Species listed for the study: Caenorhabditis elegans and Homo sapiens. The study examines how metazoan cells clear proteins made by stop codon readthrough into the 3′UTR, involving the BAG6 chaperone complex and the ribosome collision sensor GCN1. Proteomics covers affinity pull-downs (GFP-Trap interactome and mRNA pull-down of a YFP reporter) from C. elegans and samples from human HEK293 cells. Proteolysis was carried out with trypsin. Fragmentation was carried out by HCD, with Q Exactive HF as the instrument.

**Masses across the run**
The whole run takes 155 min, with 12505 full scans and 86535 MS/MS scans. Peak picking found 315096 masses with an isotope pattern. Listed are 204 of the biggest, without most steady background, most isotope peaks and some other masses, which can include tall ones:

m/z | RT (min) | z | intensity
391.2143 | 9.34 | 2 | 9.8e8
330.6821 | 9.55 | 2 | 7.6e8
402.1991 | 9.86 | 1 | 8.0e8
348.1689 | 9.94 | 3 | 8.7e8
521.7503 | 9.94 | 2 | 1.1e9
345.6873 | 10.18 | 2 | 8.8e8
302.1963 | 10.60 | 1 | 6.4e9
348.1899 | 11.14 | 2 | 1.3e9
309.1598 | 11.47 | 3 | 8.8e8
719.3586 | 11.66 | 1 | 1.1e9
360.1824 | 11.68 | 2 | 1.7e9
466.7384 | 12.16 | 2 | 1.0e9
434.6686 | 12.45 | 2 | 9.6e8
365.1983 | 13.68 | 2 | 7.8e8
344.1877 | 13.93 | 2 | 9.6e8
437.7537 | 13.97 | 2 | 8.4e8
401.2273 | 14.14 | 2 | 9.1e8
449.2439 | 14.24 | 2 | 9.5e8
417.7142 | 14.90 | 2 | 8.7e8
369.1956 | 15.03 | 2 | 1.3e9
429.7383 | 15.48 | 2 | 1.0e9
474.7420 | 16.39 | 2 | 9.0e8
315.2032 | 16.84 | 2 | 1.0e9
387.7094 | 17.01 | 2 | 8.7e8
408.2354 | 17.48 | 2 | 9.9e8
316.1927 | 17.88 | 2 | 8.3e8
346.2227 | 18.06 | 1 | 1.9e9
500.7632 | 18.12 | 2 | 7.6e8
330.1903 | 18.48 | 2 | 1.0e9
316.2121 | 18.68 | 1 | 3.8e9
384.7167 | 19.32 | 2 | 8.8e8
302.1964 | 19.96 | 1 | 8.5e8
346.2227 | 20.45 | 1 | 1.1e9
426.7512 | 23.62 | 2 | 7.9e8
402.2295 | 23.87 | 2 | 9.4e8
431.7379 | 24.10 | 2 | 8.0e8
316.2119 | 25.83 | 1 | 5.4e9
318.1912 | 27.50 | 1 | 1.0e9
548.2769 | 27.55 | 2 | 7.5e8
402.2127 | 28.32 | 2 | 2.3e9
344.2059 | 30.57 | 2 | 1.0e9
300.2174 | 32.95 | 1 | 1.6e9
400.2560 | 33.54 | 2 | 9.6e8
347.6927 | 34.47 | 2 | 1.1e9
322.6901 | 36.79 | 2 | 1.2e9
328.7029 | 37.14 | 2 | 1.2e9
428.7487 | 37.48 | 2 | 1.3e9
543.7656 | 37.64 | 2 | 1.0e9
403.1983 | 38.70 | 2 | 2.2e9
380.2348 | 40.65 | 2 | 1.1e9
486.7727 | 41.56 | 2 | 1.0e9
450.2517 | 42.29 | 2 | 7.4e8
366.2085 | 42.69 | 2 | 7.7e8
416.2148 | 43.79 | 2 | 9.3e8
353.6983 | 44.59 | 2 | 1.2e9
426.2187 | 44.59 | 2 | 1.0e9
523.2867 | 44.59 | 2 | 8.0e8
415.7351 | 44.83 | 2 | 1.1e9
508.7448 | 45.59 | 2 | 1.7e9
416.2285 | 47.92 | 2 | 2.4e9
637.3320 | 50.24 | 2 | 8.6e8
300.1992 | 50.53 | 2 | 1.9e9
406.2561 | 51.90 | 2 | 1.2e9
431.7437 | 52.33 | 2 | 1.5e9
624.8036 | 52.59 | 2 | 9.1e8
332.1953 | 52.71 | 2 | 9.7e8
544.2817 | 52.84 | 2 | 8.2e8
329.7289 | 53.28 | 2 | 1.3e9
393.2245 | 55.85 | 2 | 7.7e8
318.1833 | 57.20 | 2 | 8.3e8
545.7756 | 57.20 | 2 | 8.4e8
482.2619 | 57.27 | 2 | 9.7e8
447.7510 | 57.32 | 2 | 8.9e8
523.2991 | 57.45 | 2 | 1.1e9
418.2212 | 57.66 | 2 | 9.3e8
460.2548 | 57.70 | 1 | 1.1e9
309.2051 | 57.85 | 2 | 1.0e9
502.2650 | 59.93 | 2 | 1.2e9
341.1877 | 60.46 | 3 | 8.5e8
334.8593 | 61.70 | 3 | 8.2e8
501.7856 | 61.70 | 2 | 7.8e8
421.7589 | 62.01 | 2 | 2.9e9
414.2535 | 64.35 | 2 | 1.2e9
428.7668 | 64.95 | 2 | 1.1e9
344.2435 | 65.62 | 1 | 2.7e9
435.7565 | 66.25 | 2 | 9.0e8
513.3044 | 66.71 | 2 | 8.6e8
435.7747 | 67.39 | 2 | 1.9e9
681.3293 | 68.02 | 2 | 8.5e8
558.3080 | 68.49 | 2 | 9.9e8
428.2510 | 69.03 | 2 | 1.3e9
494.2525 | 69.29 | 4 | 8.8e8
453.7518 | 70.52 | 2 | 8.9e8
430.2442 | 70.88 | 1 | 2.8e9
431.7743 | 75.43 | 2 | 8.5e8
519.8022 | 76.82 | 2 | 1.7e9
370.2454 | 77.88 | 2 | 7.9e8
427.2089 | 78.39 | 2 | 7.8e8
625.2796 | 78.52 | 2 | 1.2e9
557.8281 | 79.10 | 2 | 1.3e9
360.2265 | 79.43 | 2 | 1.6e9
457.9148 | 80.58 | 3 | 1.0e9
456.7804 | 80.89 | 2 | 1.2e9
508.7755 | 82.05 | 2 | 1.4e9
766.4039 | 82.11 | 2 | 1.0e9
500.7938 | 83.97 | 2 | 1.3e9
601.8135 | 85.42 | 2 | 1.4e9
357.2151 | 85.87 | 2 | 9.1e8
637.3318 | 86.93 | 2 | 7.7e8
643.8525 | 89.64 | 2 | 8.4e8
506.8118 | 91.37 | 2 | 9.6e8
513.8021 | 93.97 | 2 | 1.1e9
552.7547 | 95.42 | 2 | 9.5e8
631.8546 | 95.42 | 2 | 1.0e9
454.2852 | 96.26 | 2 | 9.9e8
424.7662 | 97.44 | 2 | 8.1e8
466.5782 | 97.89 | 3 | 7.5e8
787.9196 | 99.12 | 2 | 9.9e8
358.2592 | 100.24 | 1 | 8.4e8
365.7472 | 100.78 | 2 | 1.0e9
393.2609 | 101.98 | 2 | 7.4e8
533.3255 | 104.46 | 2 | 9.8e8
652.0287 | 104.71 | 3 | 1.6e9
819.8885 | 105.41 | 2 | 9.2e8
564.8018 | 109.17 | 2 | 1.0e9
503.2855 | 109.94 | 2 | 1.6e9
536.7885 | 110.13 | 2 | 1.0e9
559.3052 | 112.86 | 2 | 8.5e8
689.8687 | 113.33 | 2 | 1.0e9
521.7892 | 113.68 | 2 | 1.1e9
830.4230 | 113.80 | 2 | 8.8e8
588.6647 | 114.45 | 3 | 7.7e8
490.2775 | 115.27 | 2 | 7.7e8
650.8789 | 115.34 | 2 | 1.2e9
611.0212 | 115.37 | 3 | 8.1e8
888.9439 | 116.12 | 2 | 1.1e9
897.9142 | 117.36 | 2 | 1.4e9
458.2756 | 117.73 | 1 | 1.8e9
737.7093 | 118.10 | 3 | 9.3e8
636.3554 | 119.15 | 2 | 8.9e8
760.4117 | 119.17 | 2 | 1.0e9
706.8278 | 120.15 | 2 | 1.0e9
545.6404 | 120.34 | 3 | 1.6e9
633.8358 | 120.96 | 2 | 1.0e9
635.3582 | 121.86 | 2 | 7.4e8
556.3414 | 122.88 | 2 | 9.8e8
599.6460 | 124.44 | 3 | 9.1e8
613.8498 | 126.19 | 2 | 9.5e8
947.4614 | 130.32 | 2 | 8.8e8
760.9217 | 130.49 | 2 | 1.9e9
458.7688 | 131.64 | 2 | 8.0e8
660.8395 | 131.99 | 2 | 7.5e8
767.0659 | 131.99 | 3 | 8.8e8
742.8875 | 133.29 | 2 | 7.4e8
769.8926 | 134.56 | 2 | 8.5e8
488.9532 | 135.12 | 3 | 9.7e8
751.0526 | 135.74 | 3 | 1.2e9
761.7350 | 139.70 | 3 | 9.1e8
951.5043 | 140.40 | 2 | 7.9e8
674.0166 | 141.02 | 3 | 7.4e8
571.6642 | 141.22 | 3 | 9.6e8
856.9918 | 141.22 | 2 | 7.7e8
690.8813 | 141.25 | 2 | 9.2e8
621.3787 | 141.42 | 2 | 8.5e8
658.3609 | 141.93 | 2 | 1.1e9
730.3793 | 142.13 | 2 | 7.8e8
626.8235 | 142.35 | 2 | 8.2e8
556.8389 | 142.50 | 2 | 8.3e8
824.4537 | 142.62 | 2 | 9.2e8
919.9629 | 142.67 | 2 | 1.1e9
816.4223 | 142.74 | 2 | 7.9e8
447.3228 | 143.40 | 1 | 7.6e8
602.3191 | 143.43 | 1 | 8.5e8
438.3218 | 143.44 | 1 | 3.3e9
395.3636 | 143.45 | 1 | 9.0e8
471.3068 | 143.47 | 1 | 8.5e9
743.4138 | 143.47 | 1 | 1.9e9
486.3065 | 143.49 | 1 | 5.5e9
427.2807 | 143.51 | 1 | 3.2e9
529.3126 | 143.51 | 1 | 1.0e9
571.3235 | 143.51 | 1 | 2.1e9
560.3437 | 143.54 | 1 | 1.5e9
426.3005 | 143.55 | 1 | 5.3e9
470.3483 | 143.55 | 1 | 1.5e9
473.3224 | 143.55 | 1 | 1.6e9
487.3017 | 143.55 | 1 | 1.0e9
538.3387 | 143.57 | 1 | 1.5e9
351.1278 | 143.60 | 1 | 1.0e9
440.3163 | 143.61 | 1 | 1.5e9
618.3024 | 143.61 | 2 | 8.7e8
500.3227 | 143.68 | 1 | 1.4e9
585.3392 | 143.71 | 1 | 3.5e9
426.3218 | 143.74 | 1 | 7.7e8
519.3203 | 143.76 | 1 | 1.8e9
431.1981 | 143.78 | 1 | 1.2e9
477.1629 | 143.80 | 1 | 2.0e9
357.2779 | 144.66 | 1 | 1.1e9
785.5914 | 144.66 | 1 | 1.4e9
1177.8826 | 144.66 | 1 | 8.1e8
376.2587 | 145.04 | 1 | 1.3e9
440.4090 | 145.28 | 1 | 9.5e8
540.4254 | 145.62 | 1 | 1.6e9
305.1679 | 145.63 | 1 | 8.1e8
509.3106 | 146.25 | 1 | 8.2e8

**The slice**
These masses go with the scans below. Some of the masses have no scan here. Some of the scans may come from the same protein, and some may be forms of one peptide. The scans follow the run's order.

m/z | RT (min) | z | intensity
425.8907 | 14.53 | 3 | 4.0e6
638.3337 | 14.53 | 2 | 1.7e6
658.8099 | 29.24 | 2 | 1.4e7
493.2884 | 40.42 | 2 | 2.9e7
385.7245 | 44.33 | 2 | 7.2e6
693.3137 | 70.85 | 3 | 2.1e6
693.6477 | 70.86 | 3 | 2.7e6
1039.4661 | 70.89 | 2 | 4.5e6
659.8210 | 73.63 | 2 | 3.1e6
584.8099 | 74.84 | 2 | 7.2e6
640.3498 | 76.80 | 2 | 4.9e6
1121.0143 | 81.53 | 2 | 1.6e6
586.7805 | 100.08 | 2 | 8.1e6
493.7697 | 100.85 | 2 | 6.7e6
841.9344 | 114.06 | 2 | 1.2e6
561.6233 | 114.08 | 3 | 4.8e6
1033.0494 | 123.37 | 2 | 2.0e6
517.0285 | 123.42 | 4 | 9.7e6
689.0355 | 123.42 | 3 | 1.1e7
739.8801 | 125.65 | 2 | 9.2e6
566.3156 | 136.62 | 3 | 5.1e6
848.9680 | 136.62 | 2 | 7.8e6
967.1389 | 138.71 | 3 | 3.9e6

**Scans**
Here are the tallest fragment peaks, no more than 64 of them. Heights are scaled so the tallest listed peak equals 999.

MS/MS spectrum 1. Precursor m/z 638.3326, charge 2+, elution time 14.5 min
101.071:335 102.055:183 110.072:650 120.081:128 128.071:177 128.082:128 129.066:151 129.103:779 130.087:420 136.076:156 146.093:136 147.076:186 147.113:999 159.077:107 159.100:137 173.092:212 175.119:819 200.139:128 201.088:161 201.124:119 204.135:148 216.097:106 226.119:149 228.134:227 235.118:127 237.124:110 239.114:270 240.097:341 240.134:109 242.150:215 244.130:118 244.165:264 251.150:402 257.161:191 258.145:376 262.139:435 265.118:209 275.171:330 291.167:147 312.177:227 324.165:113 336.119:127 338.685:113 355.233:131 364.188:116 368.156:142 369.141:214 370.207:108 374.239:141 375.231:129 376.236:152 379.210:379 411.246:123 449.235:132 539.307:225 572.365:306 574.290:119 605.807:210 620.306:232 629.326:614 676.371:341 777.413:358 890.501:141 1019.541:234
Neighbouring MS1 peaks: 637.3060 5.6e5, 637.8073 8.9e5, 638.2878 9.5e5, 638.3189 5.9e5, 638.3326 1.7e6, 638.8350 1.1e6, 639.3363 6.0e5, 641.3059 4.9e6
Sequence: QQELTHQVHR (prob. 99%)
From: Vinculin (deb-1, P19826)
Ion assignments: y1+ 175.12, y2+ 312.18, y3+ 411.25, y4+ 539.31, y5+ 676.37, y5++ 338.69, y6+ 777.41, y7+ 890.50, y8+ 1019.54, b2-H2O+ 239.11, b2-NH3+ 240.10, b3-H2O+ 368.16, b3-NH3+ 369.14, a1+ 101.07, prec-H2O++ 629.33, immonium E 102.06, immonium H 110.07

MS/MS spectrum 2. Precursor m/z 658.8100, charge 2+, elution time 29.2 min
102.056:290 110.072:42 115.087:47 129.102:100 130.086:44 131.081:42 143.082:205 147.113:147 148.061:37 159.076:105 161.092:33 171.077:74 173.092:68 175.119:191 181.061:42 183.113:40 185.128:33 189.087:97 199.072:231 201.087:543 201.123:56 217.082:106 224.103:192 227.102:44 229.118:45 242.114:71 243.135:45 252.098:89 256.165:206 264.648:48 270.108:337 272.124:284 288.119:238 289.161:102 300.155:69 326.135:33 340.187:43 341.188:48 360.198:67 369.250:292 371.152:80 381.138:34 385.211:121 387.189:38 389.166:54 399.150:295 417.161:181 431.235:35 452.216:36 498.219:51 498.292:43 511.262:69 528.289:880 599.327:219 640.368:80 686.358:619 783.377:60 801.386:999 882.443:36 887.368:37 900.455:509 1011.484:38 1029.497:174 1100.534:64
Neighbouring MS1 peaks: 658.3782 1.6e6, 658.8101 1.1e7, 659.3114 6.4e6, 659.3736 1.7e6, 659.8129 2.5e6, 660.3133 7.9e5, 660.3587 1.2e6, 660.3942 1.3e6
Sequence: ESAEVDSAPAAGGR (prob. 99%)
From: Proteoglycan 4 (CELE_ZC449.5, Q23330)
Ion assignments: y1+ 175.12, y3+ 289.16, y4+ 360.20, y5+ 431.24, y6+ 528.29, y7+ 599.33, y8+ 686.36, y9+ 801.39, y10+ 900.46, y11+ 1029.50, y12+ 1100.53, b2+ 217.08, b3+ 288.12, b4+ 417.16, y6-NH3+ 511.26, y9-H2O+ 783.38, y10-H2O+ 882.44, y11-H2O+ 1011.48, b2-H2O+ 199.07, b3-H2O+ 270.11, b4-H2O+ 399.15, b5-H2O+ 498.22, a1+ 102.06, a2+ 189.09, a4+ 389.17, AA-CO internal 115.09, SA-CO internal 131.08, AA internal 143.08, SA internal 159.08, AE-CO internal 173.09, AE internal 201.09, EV-CO internal 201.12, EV internal 229.12, AEV internal 300.16, SAEV internal 387.19

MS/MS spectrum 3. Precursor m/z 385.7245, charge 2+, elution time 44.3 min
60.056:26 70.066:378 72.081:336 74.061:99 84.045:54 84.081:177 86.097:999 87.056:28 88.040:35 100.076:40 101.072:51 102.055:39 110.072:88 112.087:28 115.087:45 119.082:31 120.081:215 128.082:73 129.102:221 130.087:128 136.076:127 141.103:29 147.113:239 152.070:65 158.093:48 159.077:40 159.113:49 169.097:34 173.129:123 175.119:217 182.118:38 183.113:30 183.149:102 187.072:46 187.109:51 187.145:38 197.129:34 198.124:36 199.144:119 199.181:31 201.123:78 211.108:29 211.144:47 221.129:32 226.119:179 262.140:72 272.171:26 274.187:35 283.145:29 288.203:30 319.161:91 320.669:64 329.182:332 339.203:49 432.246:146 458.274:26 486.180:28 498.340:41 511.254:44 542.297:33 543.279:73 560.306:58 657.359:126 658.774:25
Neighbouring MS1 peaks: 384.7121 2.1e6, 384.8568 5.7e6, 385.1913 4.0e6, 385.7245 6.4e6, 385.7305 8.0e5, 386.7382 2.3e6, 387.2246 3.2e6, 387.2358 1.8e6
Sequence: LPQIGDK (prob. 85%); IPQIGDK (prob. 10%)
These differ only by I and L, which have the same mass.
From: DNA-directed RNA polymerase II subunit RPB2 (rpb-2, Q10578) (or a close relative)
Ion assignments (first sequence): y1+ 147.11, y2+ 262.14, y3+ 319.16, y4+ 432.25, y5+ 560.31, y6+ 657.36, y6++ 329.18, b2+ 211.14, b3+ 339.20, y1-H2O+ 129.10, y1-NH3+ 130.09, y5-H2O+ 542.30, y5-NH3+ 543.28, y6-NH3++ 320.67, a2+ 183.15, PQ-CO internal 198.12, PQ internal 226.12, PQIGD internal 511.25, immonium P 70.07, immonium Q-NH3 84.05, immonium K-NH3 84.08, immonium L/I 86.10, immonium D 88.04, immonium Q 101.07

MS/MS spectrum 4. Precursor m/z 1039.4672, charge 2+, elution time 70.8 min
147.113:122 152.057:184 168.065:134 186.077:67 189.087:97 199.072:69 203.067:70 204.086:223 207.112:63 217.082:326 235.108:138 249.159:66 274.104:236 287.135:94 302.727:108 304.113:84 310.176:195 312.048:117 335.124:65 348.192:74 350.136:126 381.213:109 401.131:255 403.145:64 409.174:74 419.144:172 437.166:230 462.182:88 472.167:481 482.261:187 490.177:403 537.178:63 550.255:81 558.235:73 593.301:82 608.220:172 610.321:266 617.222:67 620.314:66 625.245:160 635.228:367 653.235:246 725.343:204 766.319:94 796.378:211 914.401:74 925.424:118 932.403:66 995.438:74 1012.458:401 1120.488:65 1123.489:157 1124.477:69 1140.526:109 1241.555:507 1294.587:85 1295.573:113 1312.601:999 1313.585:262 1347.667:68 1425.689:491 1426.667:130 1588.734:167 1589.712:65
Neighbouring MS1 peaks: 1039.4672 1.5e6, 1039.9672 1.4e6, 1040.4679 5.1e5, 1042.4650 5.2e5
Sequence: SESDAYIATQSEADQTAYK (prob. 99%)
From: Secreted protein (spig-1, Q19615)
Ion assignments: y1+ 147.11, y2+ 310.18, y3+ 381.21, y4+ 482.26, y5+ 610.32, y6+ 725.34, y7+ 796.38, y8+ 925.42, y9+ 1012.46, y10+ 1140.53, y11+ 1241.56, y12+ 1312.60, y13+ 1425.69, y14+ 1588.73, b2+ 217.08, b3+ 304.11, b4+ 419.14, b5+ 490.18, b6+ 653.24, b7+ 766.32, y5-NH3+ 593.30, y9-NH3+ 995.44, y10-NH3+ 1123.49, y12-H2O+ 1294.59, y12-NH3+ 1295.57, b2-H2O+ 199.07, b4-H2O+ 401.13, b5-H2O+ 472.17, b6-H2O+ 635.23, a2+ 189.09, a5+ 462.18, a6+ 625.25, SD internal 203.07, AY-CO internal 207.11, AY internal 235.11, SDA internal 274.10, AYI internal 348.19, DAY internal 350.14, ESDA internal 403.15, SDAY internal 437.17

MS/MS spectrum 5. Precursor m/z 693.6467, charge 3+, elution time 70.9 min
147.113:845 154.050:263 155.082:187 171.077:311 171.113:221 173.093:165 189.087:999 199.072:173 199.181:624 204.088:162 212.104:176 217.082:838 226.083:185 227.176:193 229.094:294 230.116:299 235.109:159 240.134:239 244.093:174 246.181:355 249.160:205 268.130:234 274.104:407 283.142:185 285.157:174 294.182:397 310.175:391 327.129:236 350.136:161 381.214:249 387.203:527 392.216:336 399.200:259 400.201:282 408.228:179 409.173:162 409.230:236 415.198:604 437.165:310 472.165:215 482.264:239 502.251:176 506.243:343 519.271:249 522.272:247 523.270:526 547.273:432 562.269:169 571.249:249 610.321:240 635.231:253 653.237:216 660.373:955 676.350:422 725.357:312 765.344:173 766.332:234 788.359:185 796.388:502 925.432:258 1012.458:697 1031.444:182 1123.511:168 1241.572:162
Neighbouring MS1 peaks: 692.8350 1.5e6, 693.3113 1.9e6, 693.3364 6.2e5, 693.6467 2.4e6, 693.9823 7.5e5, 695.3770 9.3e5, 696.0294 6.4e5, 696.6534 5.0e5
Sequence: SESDAYIATQSEADQTAYK selected as M+1 (prob. 99%)
From: Secreted protein (spig-1, Q19615)
Ion assignments: y1+ 147.11, y2+ 310.18, y3+ 381.21, y4+ 482.26, y5+ 610.32, y6+ 725.36, y7+ 796.39, y8+ 925.43, y9+ 1012.46, y11+ 1241.57, b2+ 217.08, b6+ 653.24, b7+ 766.33, y10-NH3+ 1123.51, b2-H2O+ 199.07, b5-H2O+ 472.17, b6-H2O+ 635.23, a2+ 189.09, SDA internal 274.10, DAY internal 350.14, SDAY internal 437.17

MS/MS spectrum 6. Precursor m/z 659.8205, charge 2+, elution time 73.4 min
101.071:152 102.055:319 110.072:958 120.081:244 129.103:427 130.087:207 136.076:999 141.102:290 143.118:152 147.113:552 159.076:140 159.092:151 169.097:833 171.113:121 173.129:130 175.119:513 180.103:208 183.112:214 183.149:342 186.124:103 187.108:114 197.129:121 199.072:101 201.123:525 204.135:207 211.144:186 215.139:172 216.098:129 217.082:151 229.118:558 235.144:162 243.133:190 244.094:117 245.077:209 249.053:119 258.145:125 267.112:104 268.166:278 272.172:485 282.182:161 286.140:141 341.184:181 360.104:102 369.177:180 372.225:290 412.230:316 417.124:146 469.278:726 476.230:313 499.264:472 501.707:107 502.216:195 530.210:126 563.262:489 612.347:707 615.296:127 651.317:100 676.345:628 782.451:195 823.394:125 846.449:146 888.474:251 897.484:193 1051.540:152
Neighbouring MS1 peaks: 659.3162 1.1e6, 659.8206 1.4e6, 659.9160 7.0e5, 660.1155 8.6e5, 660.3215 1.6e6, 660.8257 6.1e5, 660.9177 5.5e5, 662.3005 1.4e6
Sequence: LDEDGIISPGM(ox)R (prob. 99%)
From: DNA-directed RNA polymerase II subunit RPB2 (rpb-2, Q10578)
Ion assignments: y1+ 175.12, y4+ 476.23, y5+ 563.26, y6+ 676.35, y8+ 846.45, b2+ 229.12, b5+ 530.21, y4-CH4SO+ 412.23, y5-CH4SO+ 499.26, y6-CH4SO+ 612.35, y8-CH4SO+ 782.45, y9-CH4SO+ 897.48, a2+ 201.12, a5+ 502.22, immonium E 102.06

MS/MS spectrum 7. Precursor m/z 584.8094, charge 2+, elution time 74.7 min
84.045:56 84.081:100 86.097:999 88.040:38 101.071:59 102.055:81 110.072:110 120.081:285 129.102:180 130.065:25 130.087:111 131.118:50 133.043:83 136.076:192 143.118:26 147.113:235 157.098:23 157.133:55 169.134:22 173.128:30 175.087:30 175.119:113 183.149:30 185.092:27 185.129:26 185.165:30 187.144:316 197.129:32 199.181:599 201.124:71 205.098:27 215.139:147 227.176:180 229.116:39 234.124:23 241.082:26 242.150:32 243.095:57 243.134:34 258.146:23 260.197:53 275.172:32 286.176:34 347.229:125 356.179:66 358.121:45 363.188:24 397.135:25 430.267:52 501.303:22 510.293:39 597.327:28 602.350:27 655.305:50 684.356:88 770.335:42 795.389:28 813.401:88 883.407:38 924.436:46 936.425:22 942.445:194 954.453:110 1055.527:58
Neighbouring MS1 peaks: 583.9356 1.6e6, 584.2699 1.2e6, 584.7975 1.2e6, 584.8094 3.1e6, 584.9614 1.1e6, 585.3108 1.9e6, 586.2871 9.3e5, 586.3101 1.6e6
Sequence: LLEESSYSLK (prob. 99%)
From: Vinculin (deb-1, P19826)
Ion assignments: y1+ 147.11, y2+ 260.20, y3+ 347.23, y4+ 510.29, y5+ 597.33, y6+ 684.36, y7+ 813.40, y8+ 942.45, y9+ 1055.53, b2+ 227.18, y1-H2O+ 129.10, y1-NH3+ 130.09, y7-H2O+ 795.39, y8-H2O+ 924.44, a2+ 199.18, SL-CO internal 173.13, SL internal 201.12, LE-CO internal 215.14, LE internal 243.13, immonium E-H2O 84.05, immonium K-NH3 84.08, immonium L/I 86.10, immonium E 102.06, immonium Y 136.08

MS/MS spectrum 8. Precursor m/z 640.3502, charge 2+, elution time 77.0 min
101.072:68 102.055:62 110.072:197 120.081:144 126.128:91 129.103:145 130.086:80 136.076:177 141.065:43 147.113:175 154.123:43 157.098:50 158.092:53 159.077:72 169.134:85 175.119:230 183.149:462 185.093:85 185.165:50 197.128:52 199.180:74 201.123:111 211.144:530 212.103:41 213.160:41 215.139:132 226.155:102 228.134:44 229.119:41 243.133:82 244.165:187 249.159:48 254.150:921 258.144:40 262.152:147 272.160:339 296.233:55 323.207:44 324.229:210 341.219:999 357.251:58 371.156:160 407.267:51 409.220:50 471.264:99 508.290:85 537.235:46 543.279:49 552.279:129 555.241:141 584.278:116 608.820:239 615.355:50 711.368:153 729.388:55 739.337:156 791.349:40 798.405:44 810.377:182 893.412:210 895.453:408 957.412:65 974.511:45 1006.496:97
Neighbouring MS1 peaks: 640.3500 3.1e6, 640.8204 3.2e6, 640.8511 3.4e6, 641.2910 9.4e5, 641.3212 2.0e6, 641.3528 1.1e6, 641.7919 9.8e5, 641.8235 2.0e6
Sequence: GTIIPSPASDPPK (prob. 99%)
From: Ras-related protein rab-11.1 (rab-11.1, O01803)
Ion assignments: y1+ 147.11, y2+ 244.17, y3+ 341.22, y5+ 543.28, y7+ 711.37, y8+ 798.41, y9+ 895.45, b2+ 159.08, b3+ 272.16, y1-H2O+ 129.10, y1-NH3+ 130.09, y2-H2O+ 226.16, y3-H2O+ 323.21, b2-H2O+ 141.07, b3-H2O+ 254.15, IIP internal 324.23, PASD internal 371.16, PSPASD internal 555.24

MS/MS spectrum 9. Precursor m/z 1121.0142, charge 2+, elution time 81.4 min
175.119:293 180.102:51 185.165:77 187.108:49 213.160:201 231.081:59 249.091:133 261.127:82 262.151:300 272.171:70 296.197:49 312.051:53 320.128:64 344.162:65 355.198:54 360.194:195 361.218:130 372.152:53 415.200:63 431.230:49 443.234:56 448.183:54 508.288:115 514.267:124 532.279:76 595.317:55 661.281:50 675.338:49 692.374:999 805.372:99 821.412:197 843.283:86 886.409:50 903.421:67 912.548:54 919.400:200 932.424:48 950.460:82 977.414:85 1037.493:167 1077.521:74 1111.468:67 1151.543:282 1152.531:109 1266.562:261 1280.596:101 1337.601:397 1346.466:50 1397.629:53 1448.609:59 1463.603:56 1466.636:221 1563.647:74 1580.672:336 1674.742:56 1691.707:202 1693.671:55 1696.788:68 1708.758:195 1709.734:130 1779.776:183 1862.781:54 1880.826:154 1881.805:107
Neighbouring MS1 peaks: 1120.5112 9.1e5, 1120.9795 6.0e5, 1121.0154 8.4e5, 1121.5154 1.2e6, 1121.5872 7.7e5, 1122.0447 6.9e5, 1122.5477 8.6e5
Sequence: VLM(ox)TAQNEADNSEEPSFVSR selected as M+1 (prob. 99%)
From: Vinculin (deb-1, P19826)
Ion assignments: y1+ 175.12, y2+ 262.15, y3+ 361.22, y4+ 508.29, y5+ 595.32, y6+ 692.37, y7+ 821.41, y8+ 950.46, y9+ 1037.49, y10+ 1151.54, y11+ 1266.56, y12+ 1337.60, y13+ 1466.64, y14+ 1580.67, y15+ 1708.76, y16+ 1779.78, y17+ 1880.83, b2+ 213.16, b3+ 360.19, b5+ 532.28, b8+ 903.42, y6-NH3+ 675.34, y13-H2O+ 1448.61, y14-NH3+ 1563.65, y15-NH3+ 1691.71, b3-CH4SO+ 296.20, b4-H2O+ 443.23, b5-H2O+ 514.27, b8-NH3+ 886.41, b17-NH3+ 1862.78, a2+ 185.17, VS internal 187.11, M(ox)T-H2O internal 231.08, M(ox)T internal 249.09, LM(ox) internal 261.13, M(ox)TA internal 320.13, QNE internal 372.15, PSFV internal 431.23, M(ox)TAQ internal 448.18

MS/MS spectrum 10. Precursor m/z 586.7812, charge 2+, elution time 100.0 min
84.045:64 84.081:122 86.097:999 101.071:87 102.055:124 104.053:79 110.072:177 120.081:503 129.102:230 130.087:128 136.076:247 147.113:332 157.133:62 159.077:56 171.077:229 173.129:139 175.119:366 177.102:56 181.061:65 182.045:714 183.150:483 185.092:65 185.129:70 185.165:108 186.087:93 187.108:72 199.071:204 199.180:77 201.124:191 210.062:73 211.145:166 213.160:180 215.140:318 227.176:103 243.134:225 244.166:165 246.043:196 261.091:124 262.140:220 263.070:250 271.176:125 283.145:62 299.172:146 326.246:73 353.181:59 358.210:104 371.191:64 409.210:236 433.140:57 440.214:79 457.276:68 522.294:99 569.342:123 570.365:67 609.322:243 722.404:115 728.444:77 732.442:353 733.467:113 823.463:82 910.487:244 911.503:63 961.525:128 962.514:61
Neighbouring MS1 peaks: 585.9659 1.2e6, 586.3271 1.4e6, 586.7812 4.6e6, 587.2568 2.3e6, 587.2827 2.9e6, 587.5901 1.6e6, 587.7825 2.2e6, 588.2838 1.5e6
Sequence: DM(ox)STISLFDK (prob. 99%)
From: Chloride channel protein CLC-d (CELE_F28B3.10, Q95R11)
Ion assignments: y1+ 147.11, y2+ 262.14, y3+ 409.21, y4+ 522.29, y5+ 609.32, y6+ 722.40, y7+ 823.46, y8+ 910.49, b2+ 263.07, y1-H2O+ 129.10, y1-NH3+ 130.09, b2-CH4SO+ 199.07, b4-H2O+ 433.14, immonium K-NH3 84.08, immonium L/I 86.10, immonium M 104.05, immonium F 120.08

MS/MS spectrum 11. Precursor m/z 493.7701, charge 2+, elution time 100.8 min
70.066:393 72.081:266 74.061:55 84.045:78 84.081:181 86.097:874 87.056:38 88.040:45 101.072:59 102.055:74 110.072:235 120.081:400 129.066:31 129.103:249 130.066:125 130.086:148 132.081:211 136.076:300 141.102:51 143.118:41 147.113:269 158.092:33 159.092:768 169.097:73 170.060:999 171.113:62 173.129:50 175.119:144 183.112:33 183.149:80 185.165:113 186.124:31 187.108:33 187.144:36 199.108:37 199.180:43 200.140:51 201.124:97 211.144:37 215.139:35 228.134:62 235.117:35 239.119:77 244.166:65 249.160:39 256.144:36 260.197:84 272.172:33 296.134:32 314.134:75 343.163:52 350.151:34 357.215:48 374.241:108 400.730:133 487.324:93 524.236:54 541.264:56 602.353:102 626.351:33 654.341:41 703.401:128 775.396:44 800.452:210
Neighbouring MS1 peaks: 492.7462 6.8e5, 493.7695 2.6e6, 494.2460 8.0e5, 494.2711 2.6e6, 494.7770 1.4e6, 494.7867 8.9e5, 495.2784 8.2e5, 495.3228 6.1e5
Sequence: WPTDLNLK (prob. 99%)
From: ASC-1 (trip-4, G5EDK1)
Ion assignments: y1+ 147.11, y2+ 260.20, y3+ 374.24, y4+ 487.32, y4++ 244.17, y5+ 602.35, y6+ 703.40, y7+ 800.45, y7++ 400.73, y1-H2O+ 129.10, y1-NH3+ 130.09, y3-NH3+ 357.22, a2+ 256.14, PT-CO internal 171.11, PT internal 199.11, LN-CO internal 200.14, LN internal 228.13, PTD internal 314.13, DLN internal 343.16, PTDLN internal 541.26, immonium P 70.07, immonium T 74.06, immonium K-NH3 84.08, immonium L/I 86.10, immonium N 87.06, immonium D 88.04, immonium W 159.09

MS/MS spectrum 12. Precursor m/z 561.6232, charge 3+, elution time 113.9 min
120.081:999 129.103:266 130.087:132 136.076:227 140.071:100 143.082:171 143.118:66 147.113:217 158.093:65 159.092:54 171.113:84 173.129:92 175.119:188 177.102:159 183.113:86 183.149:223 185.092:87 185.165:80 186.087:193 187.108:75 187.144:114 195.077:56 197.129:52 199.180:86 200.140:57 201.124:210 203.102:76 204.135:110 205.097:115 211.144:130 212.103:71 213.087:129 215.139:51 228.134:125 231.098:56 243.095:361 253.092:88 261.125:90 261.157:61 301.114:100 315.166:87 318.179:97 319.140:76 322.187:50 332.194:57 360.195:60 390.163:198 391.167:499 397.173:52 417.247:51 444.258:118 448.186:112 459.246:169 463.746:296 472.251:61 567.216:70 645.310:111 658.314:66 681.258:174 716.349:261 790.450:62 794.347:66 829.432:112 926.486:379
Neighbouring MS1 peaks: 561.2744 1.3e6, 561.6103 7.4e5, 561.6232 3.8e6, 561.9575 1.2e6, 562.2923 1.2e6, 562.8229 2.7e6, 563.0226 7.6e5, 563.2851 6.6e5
Sequence: DHADQNIVIM(ox)LVGNK (prob. 90%)
From: Ras-related protein rab-11.1 (rab-11.1, O01803)
Ion assignments: y1+ 147.11, y2+ 261.16, y3+ 318.18, y4+ 417.25, y7+ 790.45, b2+ 253.09, b5+ 567.22, b6+ 681.26, b7+ 794.35, y1-H2O+ 129.10, y1-NH3+ 130.09

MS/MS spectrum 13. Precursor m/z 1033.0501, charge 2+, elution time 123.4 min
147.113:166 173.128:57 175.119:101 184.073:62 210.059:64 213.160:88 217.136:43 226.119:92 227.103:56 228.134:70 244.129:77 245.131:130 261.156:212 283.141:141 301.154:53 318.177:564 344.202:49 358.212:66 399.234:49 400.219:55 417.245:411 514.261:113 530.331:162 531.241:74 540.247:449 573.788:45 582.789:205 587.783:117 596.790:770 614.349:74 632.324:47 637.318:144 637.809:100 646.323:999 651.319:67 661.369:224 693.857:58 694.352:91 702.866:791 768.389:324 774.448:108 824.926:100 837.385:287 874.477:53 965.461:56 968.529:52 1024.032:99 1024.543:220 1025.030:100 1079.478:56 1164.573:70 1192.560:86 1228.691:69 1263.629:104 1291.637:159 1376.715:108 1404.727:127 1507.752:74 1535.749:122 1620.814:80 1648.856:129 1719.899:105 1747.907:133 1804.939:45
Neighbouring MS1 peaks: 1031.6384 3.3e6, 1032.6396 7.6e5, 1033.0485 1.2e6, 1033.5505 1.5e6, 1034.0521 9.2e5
Compared with scan 12, this peptide measures about 382.24 Da heavier. Shared peaks include scan 12's y1+, y2+, y3+ and y4+.
Sequence: ELRDHADQNIVIMLVGNK (prob. 99%)
From: Ras-related protein rab-11.1 (rab-11.1, O01803)
Ion assignments: y1+ 147.11, y2+ 261.16, y3+ 318.18, y4+ 417.25, y5+ 530.33, y6+ 661.37, y7+ 774.45, y11+ 1228.69, y17++ 968.53, b3+ 399.23, b4+ 514.26, b5+ 651.32, b7+ 837.39, b9+ 1079.48, b9++ 540.25, b10+ 1192.56, b10++ 596.79, b11+ 1291.64, b11++ 646.32, b12+ 1404.73, b12++ 702.87, b13+ 1535.75, b13++ 768.39, b14+ 1648.86, b14++ 824.93, b15+ 1747.91, b16+ 1804.94, y2-NH3+ 244.13, y3-NH3+ 301.15, y4-NH3+ 400.22, b9-H2O++ 531.24, b10-H2O++ 587.78, b11-H2O++ 637.32, b11-NH3++ 637.81, b12-H2O++ 693.86, b12-NH3++ 694.35, a10+ 1164.57, prec-H2O++ 1024.03, prec-NH3++ 1024.54, IV internal 213.16, IM-CO internal 217.14, NI internal 228.13, IM internal 245.13, VIM internal 344.20

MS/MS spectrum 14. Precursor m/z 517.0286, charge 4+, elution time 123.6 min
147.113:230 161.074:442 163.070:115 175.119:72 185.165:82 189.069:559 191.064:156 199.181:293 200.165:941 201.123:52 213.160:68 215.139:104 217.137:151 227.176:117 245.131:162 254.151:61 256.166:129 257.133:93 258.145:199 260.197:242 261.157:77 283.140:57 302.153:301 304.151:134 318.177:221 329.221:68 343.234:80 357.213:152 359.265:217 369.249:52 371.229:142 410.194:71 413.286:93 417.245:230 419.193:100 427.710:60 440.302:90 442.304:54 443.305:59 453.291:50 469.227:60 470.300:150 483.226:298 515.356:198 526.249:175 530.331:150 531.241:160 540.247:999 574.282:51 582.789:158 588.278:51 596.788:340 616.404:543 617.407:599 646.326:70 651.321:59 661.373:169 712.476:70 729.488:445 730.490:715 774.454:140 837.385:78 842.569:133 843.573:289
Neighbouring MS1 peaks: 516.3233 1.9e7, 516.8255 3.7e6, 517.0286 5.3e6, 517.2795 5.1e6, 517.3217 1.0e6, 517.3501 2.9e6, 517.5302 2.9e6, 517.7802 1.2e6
Same neutral mass as scan 13, at another charge and at about the same time. Shared peaks include that scan's b11++, y1+, y2+, y3+, y4+, y5+, y6+ and y7+.
Sequence: ELRDHADQNIVIMLVGNK (prob. 99%)
From: Ras-related protein rab-11.1 (rab-11.1, O01803)
Ion assignments: y1+ 147.11, y2+ 261.16, y3+ 318.18, y4+ 417.25, y5+ 530.33, y6+ 661.37, y7+ 774.45, b5+ 651.32, b7+ 837.39, b7++ 419.19, b8++ 483.23, b9++ 540.25, b10++ 596.79, b11++ 646.33, b7-H2O++ 410.19, b9-H2O++ 531.24, b10-NH3++ 588.28, a2+ 215.14

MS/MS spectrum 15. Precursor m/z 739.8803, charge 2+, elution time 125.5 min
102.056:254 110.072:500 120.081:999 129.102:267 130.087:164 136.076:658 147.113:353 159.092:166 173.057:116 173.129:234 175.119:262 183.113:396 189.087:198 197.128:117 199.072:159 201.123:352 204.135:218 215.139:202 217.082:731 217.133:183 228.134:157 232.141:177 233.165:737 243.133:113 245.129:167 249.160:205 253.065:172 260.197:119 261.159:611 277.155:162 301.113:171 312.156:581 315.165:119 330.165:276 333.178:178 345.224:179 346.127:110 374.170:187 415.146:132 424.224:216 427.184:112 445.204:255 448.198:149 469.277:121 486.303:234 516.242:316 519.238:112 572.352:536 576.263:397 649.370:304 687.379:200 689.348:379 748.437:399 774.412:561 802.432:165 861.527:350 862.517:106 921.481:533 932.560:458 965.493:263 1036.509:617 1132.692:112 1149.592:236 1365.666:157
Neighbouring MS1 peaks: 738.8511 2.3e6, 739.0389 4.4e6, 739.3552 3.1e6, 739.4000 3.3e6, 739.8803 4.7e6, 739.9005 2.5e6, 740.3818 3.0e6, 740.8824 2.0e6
Sequence: ISELDFSDGAVLGR (prob. 99%)
From: ASC-1 (trip-4, G5EDK1)
Ion assignments: y1+ 175.12, y2+ 232.14, y3+ 345.22, y6+ 572.35, y7+ 687.38, y8+ 774.41, y9+ 921.48, y10+ 1036.51, y11+ 1149.59, y13+ 1365.67, b2+ 201.12, b3+ 330.17, b2-H2O+ 183.11, b3-H2O+ 312.16, a2+ 173.13, GAV internal 228.13, immonium E 102.06, immonium F 120.08

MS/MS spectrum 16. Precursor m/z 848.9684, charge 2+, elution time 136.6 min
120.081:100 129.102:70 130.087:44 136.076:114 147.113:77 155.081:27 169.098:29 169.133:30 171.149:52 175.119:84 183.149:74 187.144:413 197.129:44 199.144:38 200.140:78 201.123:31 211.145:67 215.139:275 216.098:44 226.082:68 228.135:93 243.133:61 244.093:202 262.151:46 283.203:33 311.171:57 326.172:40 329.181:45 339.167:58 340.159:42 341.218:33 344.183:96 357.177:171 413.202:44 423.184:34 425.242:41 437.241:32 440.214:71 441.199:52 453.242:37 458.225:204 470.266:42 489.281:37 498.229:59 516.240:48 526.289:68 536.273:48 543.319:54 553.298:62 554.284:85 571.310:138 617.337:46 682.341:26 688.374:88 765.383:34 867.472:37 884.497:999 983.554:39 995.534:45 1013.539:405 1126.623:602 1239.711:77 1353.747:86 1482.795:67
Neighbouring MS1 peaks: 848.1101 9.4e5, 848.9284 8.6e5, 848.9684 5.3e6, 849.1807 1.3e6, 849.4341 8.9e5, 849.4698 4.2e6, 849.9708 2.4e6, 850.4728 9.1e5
Sequence: TIENILEPVAQQVSR (prob. 99%)
From: a variant or close relative of Vinculin (deb-1, P19826)
Ion assignments: y1+ 175.12, y2+ 262.15, y4+ 489.28, y5+ 617.34, y6+ 688.37, y8+ 884.50, y9+ 1013.54, y10+ 1126.62, y11+ 1239.71, y12+ 1353.75, y13+ 1482.80, b2+ 215.14, b3+ 344.18, b4+ 458.23, b5+ 571.31, y8-NH3+ 867.47, y9-H2O+ 995.53, b2-H2O+ 197.13, b3-H2O+ 326.17, b4-H2O+ 440.21, b4-NH3+ 441.20, b5-H2O+ 553.30, b5-NH3+ 554.28, a2+ 187.14, a5+ 543.32, NI-CO internal 200.14, EN-CO internal 216.10, EN-H2O internal 226.08, NI internal 228.14, IE internal 243.13, EN internal 244.09, IEN-H2O internal 339.17, NIL internal 341.22, IEN internal 357.18

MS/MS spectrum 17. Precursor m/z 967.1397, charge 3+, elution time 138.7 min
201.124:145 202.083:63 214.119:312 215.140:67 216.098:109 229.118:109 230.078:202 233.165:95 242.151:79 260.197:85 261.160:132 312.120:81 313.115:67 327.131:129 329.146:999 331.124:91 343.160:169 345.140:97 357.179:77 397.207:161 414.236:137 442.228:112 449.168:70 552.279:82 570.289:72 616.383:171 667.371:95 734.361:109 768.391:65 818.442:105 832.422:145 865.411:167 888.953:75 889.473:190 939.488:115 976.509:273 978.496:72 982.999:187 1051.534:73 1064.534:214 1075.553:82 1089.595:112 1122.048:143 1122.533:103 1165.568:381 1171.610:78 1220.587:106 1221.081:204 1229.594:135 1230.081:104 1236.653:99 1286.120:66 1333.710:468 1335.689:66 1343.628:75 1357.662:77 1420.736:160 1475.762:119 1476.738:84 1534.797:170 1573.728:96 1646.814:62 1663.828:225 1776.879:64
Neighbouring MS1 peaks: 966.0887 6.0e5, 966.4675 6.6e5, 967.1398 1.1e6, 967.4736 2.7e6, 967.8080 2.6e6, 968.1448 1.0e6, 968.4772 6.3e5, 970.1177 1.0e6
Sequence: VNDLQSDYSTIENSPFLSASDREALK (prob. 99%)
From: ASC-1 (trip-4, G5EDK1)
Ion assignments: y2+ 260.20, y5+ 616.38, y7+ 818.44, y8+ 889.47, y9+ 976.51, y10+ 1089.60, y11+ 1236.65, y12+ 1333.71, y12++ 667.37, y13+ 1420.74, y14+ 1534.80, y15+ 1663.83, y15++ 832.42, y16++ 888.95, y17++ 939.49, y18++ 983.00, y19++ 1064.53, y20++ 1122.05, y21++ 1165.57, y22++ 1229.59, y23++ 1286.12, y24++ 1343.63, b2+ 214.12, b3+ 329.15, b4+ 442.23, b5+ 570.29, b22++ 1220.59, y15-NH3+ 1646.81, y22-NH3++ 1221.08, b3-NH3+ 312.12, b5-H2O+ 552.28, a4+ 414.24, LS internal 201.12, NS internal 202.08, TI internal 215.14, QS internal 216.10, DL internal 229.12, ND internal 230.08, FL-CO internal 233.17, LQ internal 242.15, FL internal 261.16, QSD-H2O internal 313.12, QSD internal 331.12, NDL internal 343.16, DLQ internal 357.18

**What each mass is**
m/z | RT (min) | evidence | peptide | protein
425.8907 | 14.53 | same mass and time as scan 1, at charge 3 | QQELTHQVHR | deb-1
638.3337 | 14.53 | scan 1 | QQELTHQVHR | deb-1
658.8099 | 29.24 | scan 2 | ESAEVDSAPAAGGR | Proteoglycan 4 (Q23330)
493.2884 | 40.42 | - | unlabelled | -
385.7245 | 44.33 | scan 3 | LPQIGDK | rpb-2 (or a close relative)
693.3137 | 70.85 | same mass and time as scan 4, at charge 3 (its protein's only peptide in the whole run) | SESDAYIATQSEADQTAYK | spig-1 (rests on one peptide)
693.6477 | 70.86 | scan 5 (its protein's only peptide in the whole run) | SESDAYIATQSEADQTAYK selected as M+1 | spig-1 (rests on one peptide)
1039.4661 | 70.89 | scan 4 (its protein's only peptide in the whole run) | SESDAYIATQSEADQTAYK | spig-1 (rests on one peptide)
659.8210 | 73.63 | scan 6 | LDEDGIISPGM(ox)R | rpb-2
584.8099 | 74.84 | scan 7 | LLEESSYSLK | deb-1
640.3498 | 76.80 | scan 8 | GTIIPSPASDPPK | rab-11.1
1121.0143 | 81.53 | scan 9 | VLM(ox)TAQNEADNSEEPSFVSR selected as M+1 | deb-1
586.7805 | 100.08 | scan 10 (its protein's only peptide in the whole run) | DM(ox)STISLFDK | Chloride channel protein CLC-d (Q95R11) (rests on one peptide)
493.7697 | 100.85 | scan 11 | WPTDLNLK | trip-4
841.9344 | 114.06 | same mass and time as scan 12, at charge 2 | DHADQNIVIM(ox)LVGNK | rab-11.1
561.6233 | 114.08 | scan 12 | DHADQNIVIM(ox)LVGNK | rab-11.1
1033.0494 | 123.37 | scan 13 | ELRDHADQNIVIMLVGNK | rab-11.1
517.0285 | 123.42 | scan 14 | ELRDHADQNIVIMLVGNK | rab-11.1
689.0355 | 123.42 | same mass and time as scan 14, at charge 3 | ELRDHADQNIVIMLVGNK | rab-11.1
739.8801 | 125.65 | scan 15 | ISELDFSDGAVLGR | trip-4
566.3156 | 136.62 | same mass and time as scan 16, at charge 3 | TIENILEPVAQQVSR | a variant or close relative of deb-1
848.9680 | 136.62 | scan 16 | TIENILEPVAQQVSR | a variant or close relative of deb-1
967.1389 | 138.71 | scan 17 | VNDLQSDYSTIENSPFLSASDREALK | trip-4

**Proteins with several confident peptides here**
- Scans 1, 7, 9 and 16: 4 peptides of Vinculin (deb-1, P19826) or of its close relatives.
- Scans 3 and 6: 2 peptides of DNA-directed RNA polymerase II subunit RPB2 (rpb-2, Q10578). These scans cover residues 854-865 and 934-940 of its 1193 residues. 1 of the peptides could also come from a close relative.
- Scans 8, 12, 13 and 14: 3 peptides of Ras-related protein rab-11.1 (rab-11.1, O01803). These scans cover residues 108-125 and 193-205 of its 211 residues.
- Scans 11, 15 and 17: 3 peptides of ASC-1 (trip-4, G5EDK1). These scans cover residues 137-162, 307-314 and 345-358 of its 425 residues.